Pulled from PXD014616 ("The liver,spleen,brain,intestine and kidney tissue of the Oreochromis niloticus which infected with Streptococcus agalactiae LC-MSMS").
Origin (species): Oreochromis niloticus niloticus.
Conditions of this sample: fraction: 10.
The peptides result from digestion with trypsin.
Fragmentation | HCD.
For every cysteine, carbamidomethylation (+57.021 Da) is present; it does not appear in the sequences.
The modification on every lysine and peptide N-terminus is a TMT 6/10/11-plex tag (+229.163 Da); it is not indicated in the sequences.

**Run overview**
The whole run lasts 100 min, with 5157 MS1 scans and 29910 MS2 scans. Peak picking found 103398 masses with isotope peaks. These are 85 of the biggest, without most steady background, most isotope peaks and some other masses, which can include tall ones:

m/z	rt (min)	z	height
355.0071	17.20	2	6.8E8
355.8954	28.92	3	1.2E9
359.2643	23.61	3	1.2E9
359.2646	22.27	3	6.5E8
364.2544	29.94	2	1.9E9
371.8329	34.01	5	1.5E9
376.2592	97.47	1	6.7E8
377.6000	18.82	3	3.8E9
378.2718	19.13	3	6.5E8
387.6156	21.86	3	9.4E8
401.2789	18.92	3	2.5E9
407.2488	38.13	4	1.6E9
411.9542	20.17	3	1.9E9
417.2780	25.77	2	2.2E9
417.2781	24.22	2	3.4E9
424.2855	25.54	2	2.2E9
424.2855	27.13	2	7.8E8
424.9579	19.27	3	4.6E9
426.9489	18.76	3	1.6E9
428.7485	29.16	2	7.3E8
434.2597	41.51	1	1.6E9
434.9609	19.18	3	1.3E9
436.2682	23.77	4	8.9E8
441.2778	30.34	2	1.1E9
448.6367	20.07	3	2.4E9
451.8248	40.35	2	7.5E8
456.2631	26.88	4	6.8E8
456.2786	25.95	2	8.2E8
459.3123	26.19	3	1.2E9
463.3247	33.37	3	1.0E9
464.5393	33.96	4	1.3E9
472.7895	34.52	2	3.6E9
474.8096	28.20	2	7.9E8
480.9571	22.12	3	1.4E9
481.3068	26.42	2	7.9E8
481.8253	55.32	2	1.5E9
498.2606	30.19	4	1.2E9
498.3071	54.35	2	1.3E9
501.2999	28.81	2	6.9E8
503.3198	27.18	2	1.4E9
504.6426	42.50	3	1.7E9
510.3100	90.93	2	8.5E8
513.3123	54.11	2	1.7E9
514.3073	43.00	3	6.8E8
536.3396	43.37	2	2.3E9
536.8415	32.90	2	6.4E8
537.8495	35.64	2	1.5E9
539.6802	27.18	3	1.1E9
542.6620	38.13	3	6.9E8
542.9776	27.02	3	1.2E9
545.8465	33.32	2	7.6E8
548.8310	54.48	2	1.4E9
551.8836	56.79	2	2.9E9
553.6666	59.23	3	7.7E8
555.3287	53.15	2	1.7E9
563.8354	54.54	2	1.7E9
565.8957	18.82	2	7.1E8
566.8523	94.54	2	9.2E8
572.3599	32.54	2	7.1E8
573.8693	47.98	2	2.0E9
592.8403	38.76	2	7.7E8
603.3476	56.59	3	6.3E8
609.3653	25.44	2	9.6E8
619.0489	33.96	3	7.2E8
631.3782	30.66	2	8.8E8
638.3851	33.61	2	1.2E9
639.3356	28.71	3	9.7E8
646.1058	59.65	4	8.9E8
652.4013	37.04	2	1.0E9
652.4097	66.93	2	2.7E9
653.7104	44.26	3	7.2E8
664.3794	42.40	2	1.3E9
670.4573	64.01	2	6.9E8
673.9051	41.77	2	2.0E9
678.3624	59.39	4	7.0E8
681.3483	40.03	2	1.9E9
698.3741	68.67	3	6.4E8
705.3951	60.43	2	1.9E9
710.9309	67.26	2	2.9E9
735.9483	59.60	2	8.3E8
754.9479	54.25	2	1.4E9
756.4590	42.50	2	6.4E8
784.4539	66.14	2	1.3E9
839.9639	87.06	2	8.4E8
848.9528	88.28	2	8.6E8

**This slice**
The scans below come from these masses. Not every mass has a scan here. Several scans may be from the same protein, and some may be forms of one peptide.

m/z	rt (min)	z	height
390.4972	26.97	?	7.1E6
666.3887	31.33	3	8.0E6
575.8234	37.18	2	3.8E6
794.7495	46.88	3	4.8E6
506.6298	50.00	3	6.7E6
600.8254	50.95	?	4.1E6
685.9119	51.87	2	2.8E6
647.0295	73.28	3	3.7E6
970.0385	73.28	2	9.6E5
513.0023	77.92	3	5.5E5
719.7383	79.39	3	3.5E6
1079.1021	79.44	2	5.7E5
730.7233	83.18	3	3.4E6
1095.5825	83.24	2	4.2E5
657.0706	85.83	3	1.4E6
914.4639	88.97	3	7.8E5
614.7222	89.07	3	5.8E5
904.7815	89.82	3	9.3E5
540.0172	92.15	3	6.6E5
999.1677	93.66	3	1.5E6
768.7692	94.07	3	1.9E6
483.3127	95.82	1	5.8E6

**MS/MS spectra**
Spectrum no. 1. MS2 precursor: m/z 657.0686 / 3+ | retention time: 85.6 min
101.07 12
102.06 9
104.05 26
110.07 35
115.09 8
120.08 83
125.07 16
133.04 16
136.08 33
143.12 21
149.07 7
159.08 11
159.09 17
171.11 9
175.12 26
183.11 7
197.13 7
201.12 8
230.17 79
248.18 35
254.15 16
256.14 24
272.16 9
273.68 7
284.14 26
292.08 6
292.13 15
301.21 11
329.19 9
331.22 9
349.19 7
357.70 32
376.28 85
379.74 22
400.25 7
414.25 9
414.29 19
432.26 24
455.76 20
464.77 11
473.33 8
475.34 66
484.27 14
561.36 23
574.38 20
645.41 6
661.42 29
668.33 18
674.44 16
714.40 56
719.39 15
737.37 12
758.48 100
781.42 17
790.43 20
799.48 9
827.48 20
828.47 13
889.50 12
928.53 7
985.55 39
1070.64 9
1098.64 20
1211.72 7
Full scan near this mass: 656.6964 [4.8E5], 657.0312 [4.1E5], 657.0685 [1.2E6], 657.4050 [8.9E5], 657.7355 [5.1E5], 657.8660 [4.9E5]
Possible peptides:
1. TTPQGITGLLPWVK - secure, 99%
Assigned peaks: 101.07 imm. Q | 159.09 imm. W | 230.17 intact tag | 254.15 int GIT-H2O | 272.16 int GIT | 331.22 b1 | 376.28 y1 | 379.74 y4²⁺ | 432.26 b2 | 475.34 y2 | 661.42 y3 | 714.40 b5 | 758.48 y4 | 799.48 a6 | 827.48 b6 | 928.53 b7 | 985.55 b8 | 1070.64 a9 | 1098.64 b9 | 1211.72 b10

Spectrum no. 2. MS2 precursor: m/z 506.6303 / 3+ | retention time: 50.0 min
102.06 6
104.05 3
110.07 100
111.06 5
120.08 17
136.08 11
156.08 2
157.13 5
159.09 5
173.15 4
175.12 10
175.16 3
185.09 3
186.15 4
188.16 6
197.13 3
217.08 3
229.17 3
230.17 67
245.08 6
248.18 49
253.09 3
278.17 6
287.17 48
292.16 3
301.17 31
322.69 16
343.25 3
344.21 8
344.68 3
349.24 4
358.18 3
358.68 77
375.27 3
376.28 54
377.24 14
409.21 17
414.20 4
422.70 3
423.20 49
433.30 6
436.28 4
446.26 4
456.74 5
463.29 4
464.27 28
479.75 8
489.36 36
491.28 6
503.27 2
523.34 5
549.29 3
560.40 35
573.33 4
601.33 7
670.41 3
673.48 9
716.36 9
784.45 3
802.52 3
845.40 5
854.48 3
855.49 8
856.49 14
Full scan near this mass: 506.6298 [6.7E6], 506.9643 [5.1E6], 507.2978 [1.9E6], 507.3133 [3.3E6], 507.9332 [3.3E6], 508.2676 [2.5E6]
Possible peptides:
1. FSHDELALK - secure, 99%
Assigned peaks: 102.06 imm. E | 110.07 imm. H | 120.08 imm. F | 217.08 int DE-CO | 230.17 intact tag | 245.08 int DE | 253.09 int HD | 292.16 b3-H2O²⁺ | 301.17 b3²⁺ | 349.24 a1 | 358.68 b4²⁺ | 376.28 y1 | 377.24 b1 | 414.20 b5-H2O²⁺ | 423.20 b5²⁺ | 436.28 a2 | 446.26 b2-H2O | 464.27 b2 | 479.75 b6²⁺ | 489.36 y2 | 560.40 y3 | 573.33 a3 | 601.33 b3 | 673.48 y4 | 716.36 b4 | 802.52 y5 | 845.40 b5

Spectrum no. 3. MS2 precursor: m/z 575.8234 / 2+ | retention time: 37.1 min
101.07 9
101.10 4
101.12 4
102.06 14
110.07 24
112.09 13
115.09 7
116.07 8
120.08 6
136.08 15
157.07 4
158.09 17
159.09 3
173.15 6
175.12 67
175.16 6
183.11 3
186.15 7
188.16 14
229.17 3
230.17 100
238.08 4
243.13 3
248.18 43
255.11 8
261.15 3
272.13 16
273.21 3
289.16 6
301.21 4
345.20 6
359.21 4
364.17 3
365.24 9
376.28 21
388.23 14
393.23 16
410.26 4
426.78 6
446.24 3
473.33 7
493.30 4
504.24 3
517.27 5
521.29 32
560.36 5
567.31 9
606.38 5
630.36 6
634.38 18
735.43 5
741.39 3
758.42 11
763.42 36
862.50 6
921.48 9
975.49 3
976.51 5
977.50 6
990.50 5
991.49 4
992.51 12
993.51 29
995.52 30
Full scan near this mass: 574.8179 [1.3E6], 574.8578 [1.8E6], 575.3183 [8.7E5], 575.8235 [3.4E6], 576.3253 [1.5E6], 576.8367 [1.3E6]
Possible peptides:
1. YQIEVNR - secure, 99%
Assigned peaks: 101.07 imm. Q | 102.06 imm. E | 112.09 imm. R-NH3 | 136.08 imm. Y | 158.09 y1-NH3 | 175.12 y1 | 230.17 intact tag | 272.13 y2-NH3 | 289.16 y2 | 365.24 a1 | 388.23 y3 | 393.23 b1 | 493.30 a2 | 517.27 y4 | 521.29 b2 | 567.31 p-NH3²⁺ | 606.38 a3 | 630.36 y5 | 634.38 b3 | 735.43 a4 | 741.39 y6-NH3 | 758.42 y6 | 763.42 b4

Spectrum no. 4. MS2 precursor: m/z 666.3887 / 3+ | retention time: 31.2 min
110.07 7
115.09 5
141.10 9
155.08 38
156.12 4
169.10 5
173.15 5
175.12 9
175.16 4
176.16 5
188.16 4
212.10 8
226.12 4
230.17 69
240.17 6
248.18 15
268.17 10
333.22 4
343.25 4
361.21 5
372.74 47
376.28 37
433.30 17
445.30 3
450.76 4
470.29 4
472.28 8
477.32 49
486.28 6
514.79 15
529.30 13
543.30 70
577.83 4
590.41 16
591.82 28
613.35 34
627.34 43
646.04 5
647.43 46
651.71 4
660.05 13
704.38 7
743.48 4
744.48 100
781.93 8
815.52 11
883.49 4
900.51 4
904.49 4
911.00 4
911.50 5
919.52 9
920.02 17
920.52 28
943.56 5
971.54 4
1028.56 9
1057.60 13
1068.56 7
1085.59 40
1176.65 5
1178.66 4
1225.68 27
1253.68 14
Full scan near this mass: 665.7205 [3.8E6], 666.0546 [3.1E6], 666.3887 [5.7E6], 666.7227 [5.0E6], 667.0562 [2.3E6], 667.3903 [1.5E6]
Possible peptides:
1. TRPSTAGAGGPAPGLTK - secure, 99%
Assigned peaks: 141.10 int PA-CO | 155.08 int GP | 169.10 int PA | 212.10 int GGP | 226.12 int GPA | 230.17 intact tag | 268.17 int PGL | 372.74 y5²⁺ | 376.28 y1 | 450.76 b7²⁺ | 470.29 b2-NH3 | 477.32 y2 | 486.28 b8²⁺ | 514.79 b9²⁺ | 543.30 b10²⁺ | 590.41 y3 | 591.82 b11²⁺ | 627.34 b12²⁺ | 647.43 y4 | 704.38 b14²⁺ | 744.48 y5 | 815.52 y6 | 883.49 b7-NH3 | 900.51 b7 | 971.54 b8 | 1028.56 b9 | 1057.60 a10 | 1068.56 b10-NH3 | 1085.59 b10 | 1225.68 a12 | 1253.68 b12

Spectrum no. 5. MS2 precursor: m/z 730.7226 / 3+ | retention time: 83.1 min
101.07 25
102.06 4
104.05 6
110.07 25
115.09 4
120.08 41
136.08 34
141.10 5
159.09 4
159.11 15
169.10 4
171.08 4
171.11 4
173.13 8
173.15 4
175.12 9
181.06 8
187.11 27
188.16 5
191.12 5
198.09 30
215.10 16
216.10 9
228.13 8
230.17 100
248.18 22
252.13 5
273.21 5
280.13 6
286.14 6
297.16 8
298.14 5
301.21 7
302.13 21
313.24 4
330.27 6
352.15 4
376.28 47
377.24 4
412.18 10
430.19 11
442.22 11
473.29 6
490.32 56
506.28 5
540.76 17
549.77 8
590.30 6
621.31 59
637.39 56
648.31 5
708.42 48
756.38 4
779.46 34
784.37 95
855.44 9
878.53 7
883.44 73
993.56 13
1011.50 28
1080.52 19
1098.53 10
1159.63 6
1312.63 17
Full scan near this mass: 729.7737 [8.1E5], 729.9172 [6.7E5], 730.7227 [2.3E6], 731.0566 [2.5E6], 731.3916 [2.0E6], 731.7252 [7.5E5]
Possible peptides:
1. FEDYVQSVDVAAFNK - secure, 99%
Assigned peaks: 101.07 imm. Q | 102.06 imm. E | 120.08 imm. F | 136.08 imm. Y | 159.11 int SV-CO | 169.10 int SV-H2O | 171.11 int VA | 187.11 int SV | 198.09 int QS-H2O | 215.10 int VD | 216.10 int QS | 228.13 int VQ | 230.17 intact tag | 286.14 int DVA | 302.13 int SVD | 376.28 y1 | 377.24 b1 | 430.19 int QSVD | 473.29 y2-NH3 | 490.32 y2 | 506.28 b2 | 621.31 b3 | 637.39 y3 | 708.42 y4 | 756.38 a4 | 779.46 y5 | 784.37 b4 | 855.44 a5 | 878.53 y6 | 883.44 b5 | 993.56 y7 | 1011.50 b6 | 1080.52 b7-H2O | 1098.53 b7 | 1312.63 b9

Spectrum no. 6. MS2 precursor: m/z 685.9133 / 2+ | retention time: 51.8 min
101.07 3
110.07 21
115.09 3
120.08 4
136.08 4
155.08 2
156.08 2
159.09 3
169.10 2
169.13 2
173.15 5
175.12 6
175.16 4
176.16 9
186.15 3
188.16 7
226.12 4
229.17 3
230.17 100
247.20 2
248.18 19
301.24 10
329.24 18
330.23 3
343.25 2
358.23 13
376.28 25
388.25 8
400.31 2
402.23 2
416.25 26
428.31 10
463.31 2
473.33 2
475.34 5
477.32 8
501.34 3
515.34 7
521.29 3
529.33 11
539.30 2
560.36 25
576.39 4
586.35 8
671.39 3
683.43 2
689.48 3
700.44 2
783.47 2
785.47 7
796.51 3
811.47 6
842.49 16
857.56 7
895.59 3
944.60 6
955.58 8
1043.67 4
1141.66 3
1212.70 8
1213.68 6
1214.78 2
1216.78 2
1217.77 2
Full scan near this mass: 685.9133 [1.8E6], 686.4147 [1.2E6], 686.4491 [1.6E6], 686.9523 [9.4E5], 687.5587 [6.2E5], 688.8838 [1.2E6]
Possible peptides:
1. WLGPQPSK - secure, 99%
Assigned peaks: 101.07 imm. Q | 159.09 imm. W | 230.17 intact tag | 376.28 y1 | 388.25 a1 | 416.25 b1 | 463.31 y2 | 501.34 a2 | 529.33 b2 | 560.36 y3 | 586.35 b3 | 671.39 y4-NH3 | 783.47 a5 | 785.47 y5 | 811.47 b5 | 842.49 y6 | 955.58 y7

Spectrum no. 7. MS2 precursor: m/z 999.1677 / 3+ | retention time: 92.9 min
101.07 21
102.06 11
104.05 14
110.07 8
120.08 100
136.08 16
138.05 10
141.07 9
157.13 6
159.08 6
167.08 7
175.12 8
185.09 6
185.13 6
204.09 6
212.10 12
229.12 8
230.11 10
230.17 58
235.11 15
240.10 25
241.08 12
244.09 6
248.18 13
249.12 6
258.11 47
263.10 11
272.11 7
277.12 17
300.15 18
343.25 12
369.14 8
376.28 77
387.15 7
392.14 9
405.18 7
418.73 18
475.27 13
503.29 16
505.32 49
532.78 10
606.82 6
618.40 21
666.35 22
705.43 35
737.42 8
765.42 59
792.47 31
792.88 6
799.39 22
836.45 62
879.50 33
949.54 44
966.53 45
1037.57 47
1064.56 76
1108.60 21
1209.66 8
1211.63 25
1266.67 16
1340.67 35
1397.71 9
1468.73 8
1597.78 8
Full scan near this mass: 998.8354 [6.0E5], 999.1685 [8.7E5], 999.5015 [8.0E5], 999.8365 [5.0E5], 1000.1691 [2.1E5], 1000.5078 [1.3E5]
Possible peptides: unassigned

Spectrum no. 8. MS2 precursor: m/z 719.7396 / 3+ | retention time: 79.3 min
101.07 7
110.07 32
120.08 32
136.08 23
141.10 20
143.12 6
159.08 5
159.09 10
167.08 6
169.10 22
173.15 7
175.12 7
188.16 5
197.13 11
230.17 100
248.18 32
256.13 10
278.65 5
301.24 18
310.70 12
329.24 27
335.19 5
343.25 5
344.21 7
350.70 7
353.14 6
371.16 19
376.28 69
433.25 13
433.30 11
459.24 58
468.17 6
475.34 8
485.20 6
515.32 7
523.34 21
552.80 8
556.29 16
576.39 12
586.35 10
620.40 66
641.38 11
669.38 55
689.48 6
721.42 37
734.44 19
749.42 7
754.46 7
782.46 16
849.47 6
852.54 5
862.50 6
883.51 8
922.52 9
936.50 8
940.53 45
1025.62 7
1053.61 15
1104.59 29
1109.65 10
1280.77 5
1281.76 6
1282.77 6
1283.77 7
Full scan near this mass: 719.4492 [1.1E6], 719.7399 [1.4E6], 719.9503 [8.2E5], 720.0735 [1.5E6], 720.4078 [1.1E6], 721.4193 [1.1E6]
Possible peptides:
1. NDPLLTGIPASDNPFK - secure, 99%
Assigned peaks: 120.08 imm. F | 141.10 int PA-CO | 159.08 int TG | 169.10 int PA | 230.17 intact tag | 256.13 int PAS | 310.70 y3²⁺ | 344.21 b1 | 371.16 int PASD | 376.28 y1 | 459.24 b2 | 485.20 int PASDN | 523.34 y2 | 552.80 y8²⁺ | 556.29 b3 | 620.40 y3 | 641.38 a4 | 669.38 b4 | 734.44 y4 | 754.46 a5 | 782.46 b5 | 849.47 y5 | 883.51 b6 | 922.52 b7-H2O | 936.50 y6 | 940.53 b7 | 1025.62 a8 | 1053.61 b8 | 1104.59 y8

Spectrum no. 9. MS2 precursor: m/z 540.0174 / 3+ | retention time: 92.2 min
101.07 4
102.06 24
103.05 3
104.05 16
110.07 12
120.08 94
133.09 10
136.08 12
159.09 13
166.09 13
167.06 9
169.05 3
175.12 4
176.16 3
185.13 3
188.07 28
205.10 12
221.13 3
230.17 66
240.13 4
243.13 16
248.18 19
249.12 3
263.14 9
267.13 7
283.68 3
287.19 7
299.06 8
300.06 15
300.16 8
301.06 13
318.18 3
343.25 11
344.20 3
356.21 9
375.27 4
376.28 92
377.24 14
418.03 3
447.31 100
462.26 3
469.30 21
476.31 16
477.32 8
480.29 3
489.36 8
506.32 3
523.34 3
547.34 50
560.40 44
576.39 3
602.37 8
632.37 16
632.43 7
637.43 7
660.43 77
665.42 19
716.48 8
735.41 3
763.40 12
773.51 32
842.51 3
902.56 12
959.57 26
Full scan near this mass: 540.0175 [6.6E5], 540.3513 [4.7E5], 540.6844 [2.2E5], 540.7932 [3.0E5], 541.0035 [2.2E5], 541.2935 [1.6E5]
Possible peptides:
1. FVAILEGVLAK - secure, 99%
Assigned peaks: 102.06 imm. E | 120.08 imm. F | 185.13 int AI | 230.17 intact tag | 243.13 int LE | 300.16 int LEG | 376.28 y1 | 377.24 b1 | 447.31 y2 | 476.31 b2 | 547.34 b3 | 560.40 y3 | 632.43 a4 | 660.43 b4 | 716.48 y5 | 773.51 b5 | 902.56 b6 | 959.57 b7

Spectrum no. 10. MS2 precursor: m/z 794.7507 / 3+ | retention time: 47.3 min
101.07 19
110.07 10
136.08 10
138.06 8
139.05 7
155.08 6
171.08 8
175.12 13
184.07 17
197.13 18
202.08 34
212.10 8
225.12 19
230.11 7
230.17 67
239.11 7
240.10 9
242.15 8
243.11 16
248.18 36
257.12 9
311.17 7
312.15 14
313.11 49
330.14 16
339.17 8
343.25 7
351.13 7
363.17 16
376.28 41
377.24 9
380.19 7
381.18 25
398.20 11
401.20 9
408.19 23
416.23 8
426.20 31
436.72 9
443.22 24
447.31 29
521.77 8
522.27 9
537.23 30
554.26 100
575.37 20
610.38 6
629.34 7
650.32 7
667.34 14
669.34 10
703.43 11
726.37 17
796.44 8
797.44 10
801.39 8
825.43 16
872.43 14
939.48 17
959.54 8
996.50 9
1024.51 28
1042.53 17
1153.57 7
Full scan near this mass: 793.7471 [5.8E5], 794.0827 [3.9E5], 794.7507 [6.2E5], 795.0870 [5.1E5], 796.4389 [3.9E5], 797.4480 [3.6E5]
Possible peptides:
1. FYEGVNGPTTQQQQQAK - secure, 99%
Assigned peaks: 101.07 imm. Q | 136.08 imm. Y | 230.17 intact tag | 376.28 y1 | 377.24 b1 | 447.31 y2 | 575.37 y3 | 669.34 b3 | 703.43 y4 | 726.37 b4 | 797.44 a5 | 825.43 b5 | 939.48 b6 | 959.54 y6 | 996.50 b7

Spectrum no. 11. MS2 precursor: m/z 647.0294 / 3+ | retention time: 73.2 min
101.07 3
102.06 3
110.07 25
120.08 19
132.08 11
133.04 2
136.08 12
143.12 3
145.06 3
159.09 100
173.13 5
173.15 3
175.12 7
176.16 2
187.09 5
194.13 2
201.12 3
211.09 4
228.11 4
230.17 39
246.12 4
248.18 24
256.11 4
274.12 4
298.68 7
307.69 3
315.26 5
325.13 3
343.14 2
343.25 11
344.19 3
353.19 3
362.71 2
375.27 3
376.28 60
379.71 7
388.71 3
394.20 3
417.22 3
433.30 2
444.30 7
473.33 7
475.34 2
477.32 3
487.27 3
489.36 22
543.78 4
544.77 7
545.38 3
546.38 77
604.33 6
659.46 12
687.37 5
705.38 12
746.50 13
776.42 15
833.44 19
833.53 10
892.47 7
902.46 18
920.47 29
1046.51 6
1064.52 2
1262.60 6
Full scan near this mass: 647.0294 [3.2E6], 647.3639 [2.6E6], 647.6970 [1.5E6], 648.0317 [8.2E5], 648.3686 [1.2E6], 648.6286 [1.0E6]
Possible peptides:
1. ITCTAGSWSSLGLK - secure, 99%
Assigned peaks: 133.04 imm. C(cam) | 145.06 int GS | 159.09 imm. W | 173.13 int SL-CO | 201.12 int SL | 230.17 intact tag | 246.12 int SW-CO | 256.11 int SW-H2O | 274.12 int SW | 315.26 a1 | 343.25 b1 | 376.28 y1 | 444.30 b2 | 489.36 y2 | 546.38 y3 | 604.33 b3 | 659.46 y4 | 687.37 b4-H2O | 705.38 b4 | 746.50 y5 | 776.42 b5 | 833.44 b6 | 833.53 y6 | 892.47 a7 | 902.46 b7-H2O | 920.47 b7 | 1262.60 b10-H2O

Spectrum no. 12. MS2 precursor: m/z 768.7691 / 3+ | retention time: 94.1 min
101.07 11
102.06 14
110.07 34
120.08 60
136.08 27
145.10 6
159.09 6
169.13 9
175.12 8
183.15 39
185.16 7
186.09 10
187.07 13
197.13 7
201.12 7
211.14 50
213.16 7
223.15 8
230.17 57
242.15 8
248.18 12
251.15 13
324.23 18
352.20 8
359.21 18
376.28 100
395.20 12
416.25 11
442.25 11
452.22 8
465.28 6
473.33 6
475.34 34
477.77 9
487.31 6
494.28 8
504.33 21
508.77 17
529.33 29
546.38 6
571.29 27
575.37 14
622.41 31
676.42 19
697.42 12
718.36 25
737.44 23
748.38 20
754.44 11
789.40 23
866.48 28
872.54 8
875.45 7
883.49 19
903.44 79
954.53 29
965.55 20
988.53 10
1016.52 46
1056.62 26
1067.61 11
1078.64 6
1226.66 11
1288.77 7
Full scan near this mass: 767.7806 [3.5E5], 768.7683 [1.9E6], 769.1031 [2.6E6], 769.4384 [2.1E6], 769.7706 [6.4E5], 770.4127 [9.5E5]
Possible peptides:
1. EPDFANLPLIVEDFVK - secure, 99%
Assigned peaks: 102.06 imm. E | 120.08 imm. F | 183.15 int LP-CO | 185.16 int IV-CO | 186.09 int AN | 211.14 int LP | 213.16 int IV | 230.17 intact tag | 324.23 int LPL | 359.21 b1 | 376.28 y1 | 475.34 y2 | 571.29 b3 | 622.41 y3 | 718.36 b4 | 737.44 y4 | 789.40 b5 | 866.48 y5 | 875.45 a6 | 903.44 b6 | 965.55 y6 | 988.53 a7 | 1016.52 b7 | 1078.64 y7 | 1226.66 b9 | 1288.77 y9
Further peaks fit a co-eluting peptide: WLPAGEALLQMITIHLPSPVTAQK/4 at m/z 768.95, with 504.33 y2 | 529.33 b2 | 575.37 y3 | 676.42 y4 | 697.42 b4 | 754.44 b5 | 872.54 y6 | 883.49 b6 | 954.53 b7 | 1056.62 y8 | 1067.61 b8

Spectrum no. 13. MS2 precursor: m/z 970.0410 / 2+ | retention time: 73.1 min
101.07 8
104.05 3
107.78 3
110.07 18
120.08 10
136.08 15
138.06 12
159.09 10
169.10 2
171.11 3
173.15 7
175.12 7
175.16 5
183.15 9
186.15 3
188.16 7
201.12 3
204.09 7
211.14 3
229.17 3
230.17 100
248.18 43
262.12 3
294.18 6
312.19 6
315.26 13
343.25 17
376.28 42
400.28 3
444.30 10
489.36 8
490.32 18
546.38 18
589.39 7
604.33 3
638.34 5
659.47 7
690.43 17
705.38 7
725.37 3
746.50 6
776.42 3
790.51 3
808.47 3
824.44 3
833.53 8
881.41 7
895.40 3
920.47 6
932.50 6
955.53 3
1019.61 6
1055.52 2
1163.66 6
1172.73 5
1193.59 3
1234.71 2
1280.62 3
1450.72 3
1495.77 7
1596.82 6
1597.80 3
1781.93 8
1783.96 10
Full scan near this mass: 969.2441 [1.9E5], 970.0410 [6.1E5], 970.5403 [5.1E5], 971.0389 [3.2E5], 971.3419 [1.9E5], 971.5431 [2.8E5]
Same neutral mass as scan 11, at another charge and at about the same time. Recurring here: that scan's b5, b7, y1, y2, y3, y4, y5 and y6.
Possible peptides:
1. ITCTAGSWSSLGLK - secure, 99%
Assigned peaks: 159.09 imm. W | 230.17 intact tag | 315.26 a1 | 343.25 b1 | 376.28 y1 | 444.30 b2 | 489.36 y2 | 546.38 y3 | 604.33 b3 | 659.47 y4 | 705.38 b4 | 746.50 y5 | 776.42 b5 | 833.53 y6 | 920.47 b7 | 1019.61 y7 | 1163.66 y9 | 1193.59 b9 | 1234.71 y10 | 1280.62 b10 | 1450.72 b12 | 1495.77 y12 | 1596.82 y13

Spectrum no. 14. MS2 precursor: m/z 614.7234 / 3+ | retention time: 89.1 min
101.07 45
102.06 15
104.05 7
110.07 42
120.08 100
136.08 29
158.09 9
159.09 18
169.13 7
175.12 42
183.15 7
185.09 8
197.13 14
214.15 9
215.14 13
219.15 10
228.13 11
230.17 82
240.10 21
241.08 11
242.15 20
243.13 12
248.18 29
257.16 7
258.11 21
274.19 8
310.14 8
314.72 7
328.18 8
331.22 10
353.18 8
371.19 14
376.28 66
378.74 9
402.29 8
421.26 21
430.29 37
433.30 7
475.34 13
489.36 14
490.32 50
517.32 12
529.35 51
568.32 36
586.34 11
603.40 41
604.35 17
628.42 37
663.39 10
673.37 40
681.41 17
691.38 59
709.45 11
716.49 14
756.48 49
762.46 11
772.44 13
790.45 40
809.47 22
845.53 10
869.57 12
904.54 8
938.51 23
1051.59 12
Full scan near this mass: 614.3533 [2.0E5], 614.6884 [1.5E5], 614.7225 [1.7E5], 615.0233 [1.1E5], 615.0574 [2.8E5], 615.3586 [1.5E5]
Possible peptides:
1. SIVVQLQEILNK - secure, 99%
Assigned peaks: 101.07 imm. Q | 102.06 imm. E | 230.17 intact tag | 353.18 int LQE-H2O | 371.19 int LQE | 376.28 y1 | 402.29 a2 | 430.29 b2 | 490.32 y2 | 529.35 b3 | 603.40 y3 | 628.42 b4 | 716.49 y4 | 756.48 b5 | 845.53 y5 | 869.57 b6

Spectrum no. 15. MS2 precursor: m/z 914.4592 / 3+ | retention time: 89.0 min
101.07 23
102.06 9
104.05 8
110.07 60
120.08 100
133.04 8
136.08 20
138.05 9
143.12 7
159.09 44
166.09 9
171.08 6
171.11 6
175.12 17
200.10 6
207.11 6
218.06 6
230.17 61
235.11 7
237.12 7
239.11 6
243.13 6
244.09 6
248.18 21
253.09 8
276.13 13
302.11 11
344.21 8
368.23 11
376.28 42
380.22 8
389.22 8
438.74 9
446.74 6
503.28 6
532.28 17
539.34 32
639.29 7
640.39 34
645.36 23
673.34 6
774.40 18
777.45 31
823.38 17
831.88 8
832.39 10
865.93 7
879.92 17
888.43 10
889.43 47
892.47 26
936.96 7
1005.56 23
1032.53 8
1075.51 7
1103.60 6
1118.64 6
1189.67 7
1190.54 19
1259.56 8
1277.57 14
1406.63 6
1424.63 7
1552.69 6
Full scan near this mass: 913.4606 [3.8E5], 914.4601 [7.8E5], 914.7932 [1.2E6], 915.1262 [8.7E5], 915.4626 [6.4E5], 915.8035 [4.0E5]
Possible peptides:
1. NGMIEDWDSFQAILDHTYK - secure, 99%
Assigned peaks: 101.07 imm. Q | 102.06 imm. E | 104.05 imm. M | 110.07 imm. H | 120.08 imm. F | 136.08 imm. Y | 159.09 imm. W | 200.10 int QA | 207.11 int SF-CO | 230.17 intact tag | 235.11 int SF | 239.11 int HT | 243.13 int IE | 253.09 int DH | 276.13 int FQ | 302.11 int DW | 344.21 b1 | 376.28 y1 | 380.22 y4-H2O²⁺ | 389.22 y4²⁺ | 446.74 y5²⁺ | 503.28 y6²⁺ | 532.28 b3 | 539.34 y2 | 640.39 y3 | 645.36 b4 | 774.40 b5 | 777.45 y4 | 889.43 b6 | 892.47 y5 | 1005.56 y6 | 1075.51 b7 | 1118.64 y7 | 1189.67 y8 | 1190.54 b8 | 1259.56 b9-H2O | 1277.57 b9 | 1406.63 b10-H2O | 1424.63 b10 | 1552.69 b11

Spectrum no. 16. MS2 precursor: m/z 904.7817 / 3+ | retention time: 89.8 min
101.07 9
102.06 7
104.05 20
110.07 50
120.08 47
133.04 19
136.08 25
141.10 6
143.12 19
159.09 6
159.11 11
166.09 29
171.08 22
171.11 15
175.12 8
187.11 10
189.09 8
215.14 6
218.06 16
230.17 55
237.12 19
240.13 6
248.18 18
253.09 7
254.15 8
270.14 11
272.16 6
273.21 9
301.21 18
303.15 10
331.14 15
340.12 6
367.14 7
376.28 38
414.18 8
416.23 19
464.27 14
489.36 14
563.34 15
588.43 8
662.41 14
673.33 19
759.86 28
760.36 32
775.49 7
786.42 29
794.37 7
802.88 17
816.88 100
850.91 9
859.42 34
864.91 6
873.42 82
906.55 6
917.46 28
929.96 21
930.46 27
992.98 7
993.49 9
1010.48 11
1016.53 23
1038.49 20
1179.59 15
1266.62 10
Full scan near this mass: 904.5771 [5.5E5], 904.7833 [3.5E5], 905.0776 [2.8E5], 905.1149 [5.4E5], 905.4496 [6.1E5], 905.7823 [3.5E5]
Possible peptides:
1. ADQELMVYSHDNIICGITSVAF - secure, 99%
Assigned peaks: 101.07 imm. Q | 102.06 imm. E | 104.05 imm. M | 110.07 imm. H | 120.08 imm. F | 133.04 imm. C(cam) | 136.08 imm. Y | 143.12 int GI-CO | 159.11 int SV-CO | 166.09 y1 | 171.08 int TS-H2O | 171.11 int GI | 187.11 int SV | 189.09 int TS | 215.14 int IT | 218.06 int CG | 230.17 intact tag | 237.12 y2 | 253.09 int HD | 254.15 int GIT-H2O | 272.16 int GIT | 273.21 a1 | 301.21 b1 | 331.14 int ICG | 340.12 int SHD | 367.14 int HDN | 416.23 b2 | 673.33 b4 | 759.86 b11²⁺ | 760.36 b11²⁺ iso1 | 786.42 b5 | 816.88 b12²⁺ | 864.91 b13-NH3²⁺ | 873.42 b13²⁺ | 917.46 b6 | 929.96 b14²⁺ | 930.46 b14²⁺ iso1 | 1016.53 b7 | 1038.49 b16²⁺ | 1179.59 b8 | 1266.62 b9

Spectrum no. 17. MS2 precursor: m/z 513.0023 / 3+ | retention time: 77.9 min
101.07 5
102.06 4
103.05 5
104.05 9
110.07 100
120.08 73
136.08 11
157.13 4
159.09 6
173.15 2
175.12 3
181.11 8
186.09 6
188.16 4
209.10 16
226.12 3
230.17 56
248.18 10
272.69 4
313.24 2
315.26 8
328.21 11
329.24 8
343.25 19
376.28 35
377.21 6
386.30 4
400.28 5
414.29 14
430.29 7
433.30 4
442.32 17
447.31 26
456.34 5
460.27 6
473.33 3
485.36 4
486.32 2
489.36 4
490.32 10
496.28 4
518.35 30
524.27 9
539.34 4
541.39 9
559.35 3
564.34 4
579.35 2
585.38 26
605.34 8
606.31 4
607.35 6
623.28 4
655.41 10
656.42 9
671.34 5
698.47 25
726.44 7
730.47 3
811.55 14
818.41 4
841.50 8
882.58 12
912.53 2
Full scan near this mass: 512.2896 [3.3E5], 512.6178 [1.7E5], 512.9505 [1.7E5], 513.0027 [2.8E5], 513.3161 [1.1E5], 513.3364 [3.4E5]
Possible peptides:
1. LLELLAHAAK - secure, 99%
Assigned peaks: 102.06 imm. E | 110.07 imm. H | 181.11 int AH-CO | 209.10 int AH | 230.17 intact tag | 315.26 a1 | 328.21 y4²⁺ | 343.25 b1 | 376.28 y1 | 430.29 y2-NH3 | 447.31 y2 | 456.34 b2 | 518.35 y3 | 585.38 b3 | 655.41 y4 | 698.47 b4 | 811.55 b5 | 882.58 b6

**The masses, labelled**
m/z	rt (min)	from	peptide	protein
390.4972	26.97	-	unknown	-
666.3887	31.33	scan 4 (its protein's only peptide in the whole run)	TRPSTAGAGGPAPGLTK	Microtubule-associated protein (A0A669BA63) (rests on one peptide)
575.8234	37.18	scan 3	YQIEVNR	EFTUD2
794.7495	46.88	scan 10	FYEGVNGPTTQQQQQAK	eef1da
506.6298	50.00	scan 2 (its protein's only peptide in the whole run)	FSHDELALK	lipf (rests on one peptide)
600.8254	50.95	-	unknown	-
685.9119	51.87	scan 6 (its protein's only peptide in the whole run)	WLGPQPSK	GSTK1 (rests on one peptide)
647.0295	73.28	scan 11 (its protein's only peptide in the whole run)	ITCTAGSWSSLGLK	C4b-binding protein alpha chain (I3KIM0) (rests on one peptide)
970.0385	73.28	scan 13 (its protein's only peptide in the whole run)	ITCTAGSWSSLGLK	C4b-binding protein alpha chain (I3KIM0) (rests on one peptide)
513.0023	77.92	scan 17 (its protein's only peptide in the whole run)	LLELLAHAAK	si:ch211-166a6.5 (rests on one peptide)
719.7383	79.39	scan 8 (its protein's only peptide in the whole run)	NDPLLTGIPASDNPFK	GNG12 (rests on one peptide)
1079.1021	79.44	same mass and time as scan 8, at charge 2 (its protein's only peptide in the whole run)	NDPLLTGIPASDNPFK	GNG12 (rests on one peptide)
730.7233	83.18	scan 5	FEDYVQSVDVAAFNK	eef1da
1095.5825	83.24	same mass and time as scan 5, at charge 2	FEDYVQSVDVAAFNK	eef1da
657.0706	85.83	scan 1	TTPQGITGLLPWVK	PREP
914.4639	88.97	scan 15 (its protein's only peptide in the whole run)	NGMIEDWDSFQAILDHTYK	ACTL6A (rests on one peptide)
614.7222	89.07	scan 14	SIVVQLQEILNK	NAA25
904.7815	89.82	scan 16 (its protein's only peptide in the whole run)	ADQELMVYSHDNIICGITSVAF	gnb1a (rests on one peptide)
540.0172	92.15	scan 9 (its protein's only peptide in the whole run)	FVAILEGVLAK	cadpsb (rests on one peptide)
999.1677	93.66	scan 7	unknown	-
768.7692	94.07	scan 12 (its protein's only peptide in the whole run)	EPDFANLPLIVEDFVK	gatd1 (rests on one peptide)
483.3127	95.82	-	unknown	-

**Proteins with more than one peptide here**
- Scans 5 and 10: 2 peptides of Eukaryotic translation elongation factor 1 delta a (guanine nucleotide exchange protein) (eef1da, I3JS42). These scans cover residues 226-242 and 435-449 of its 450 residues.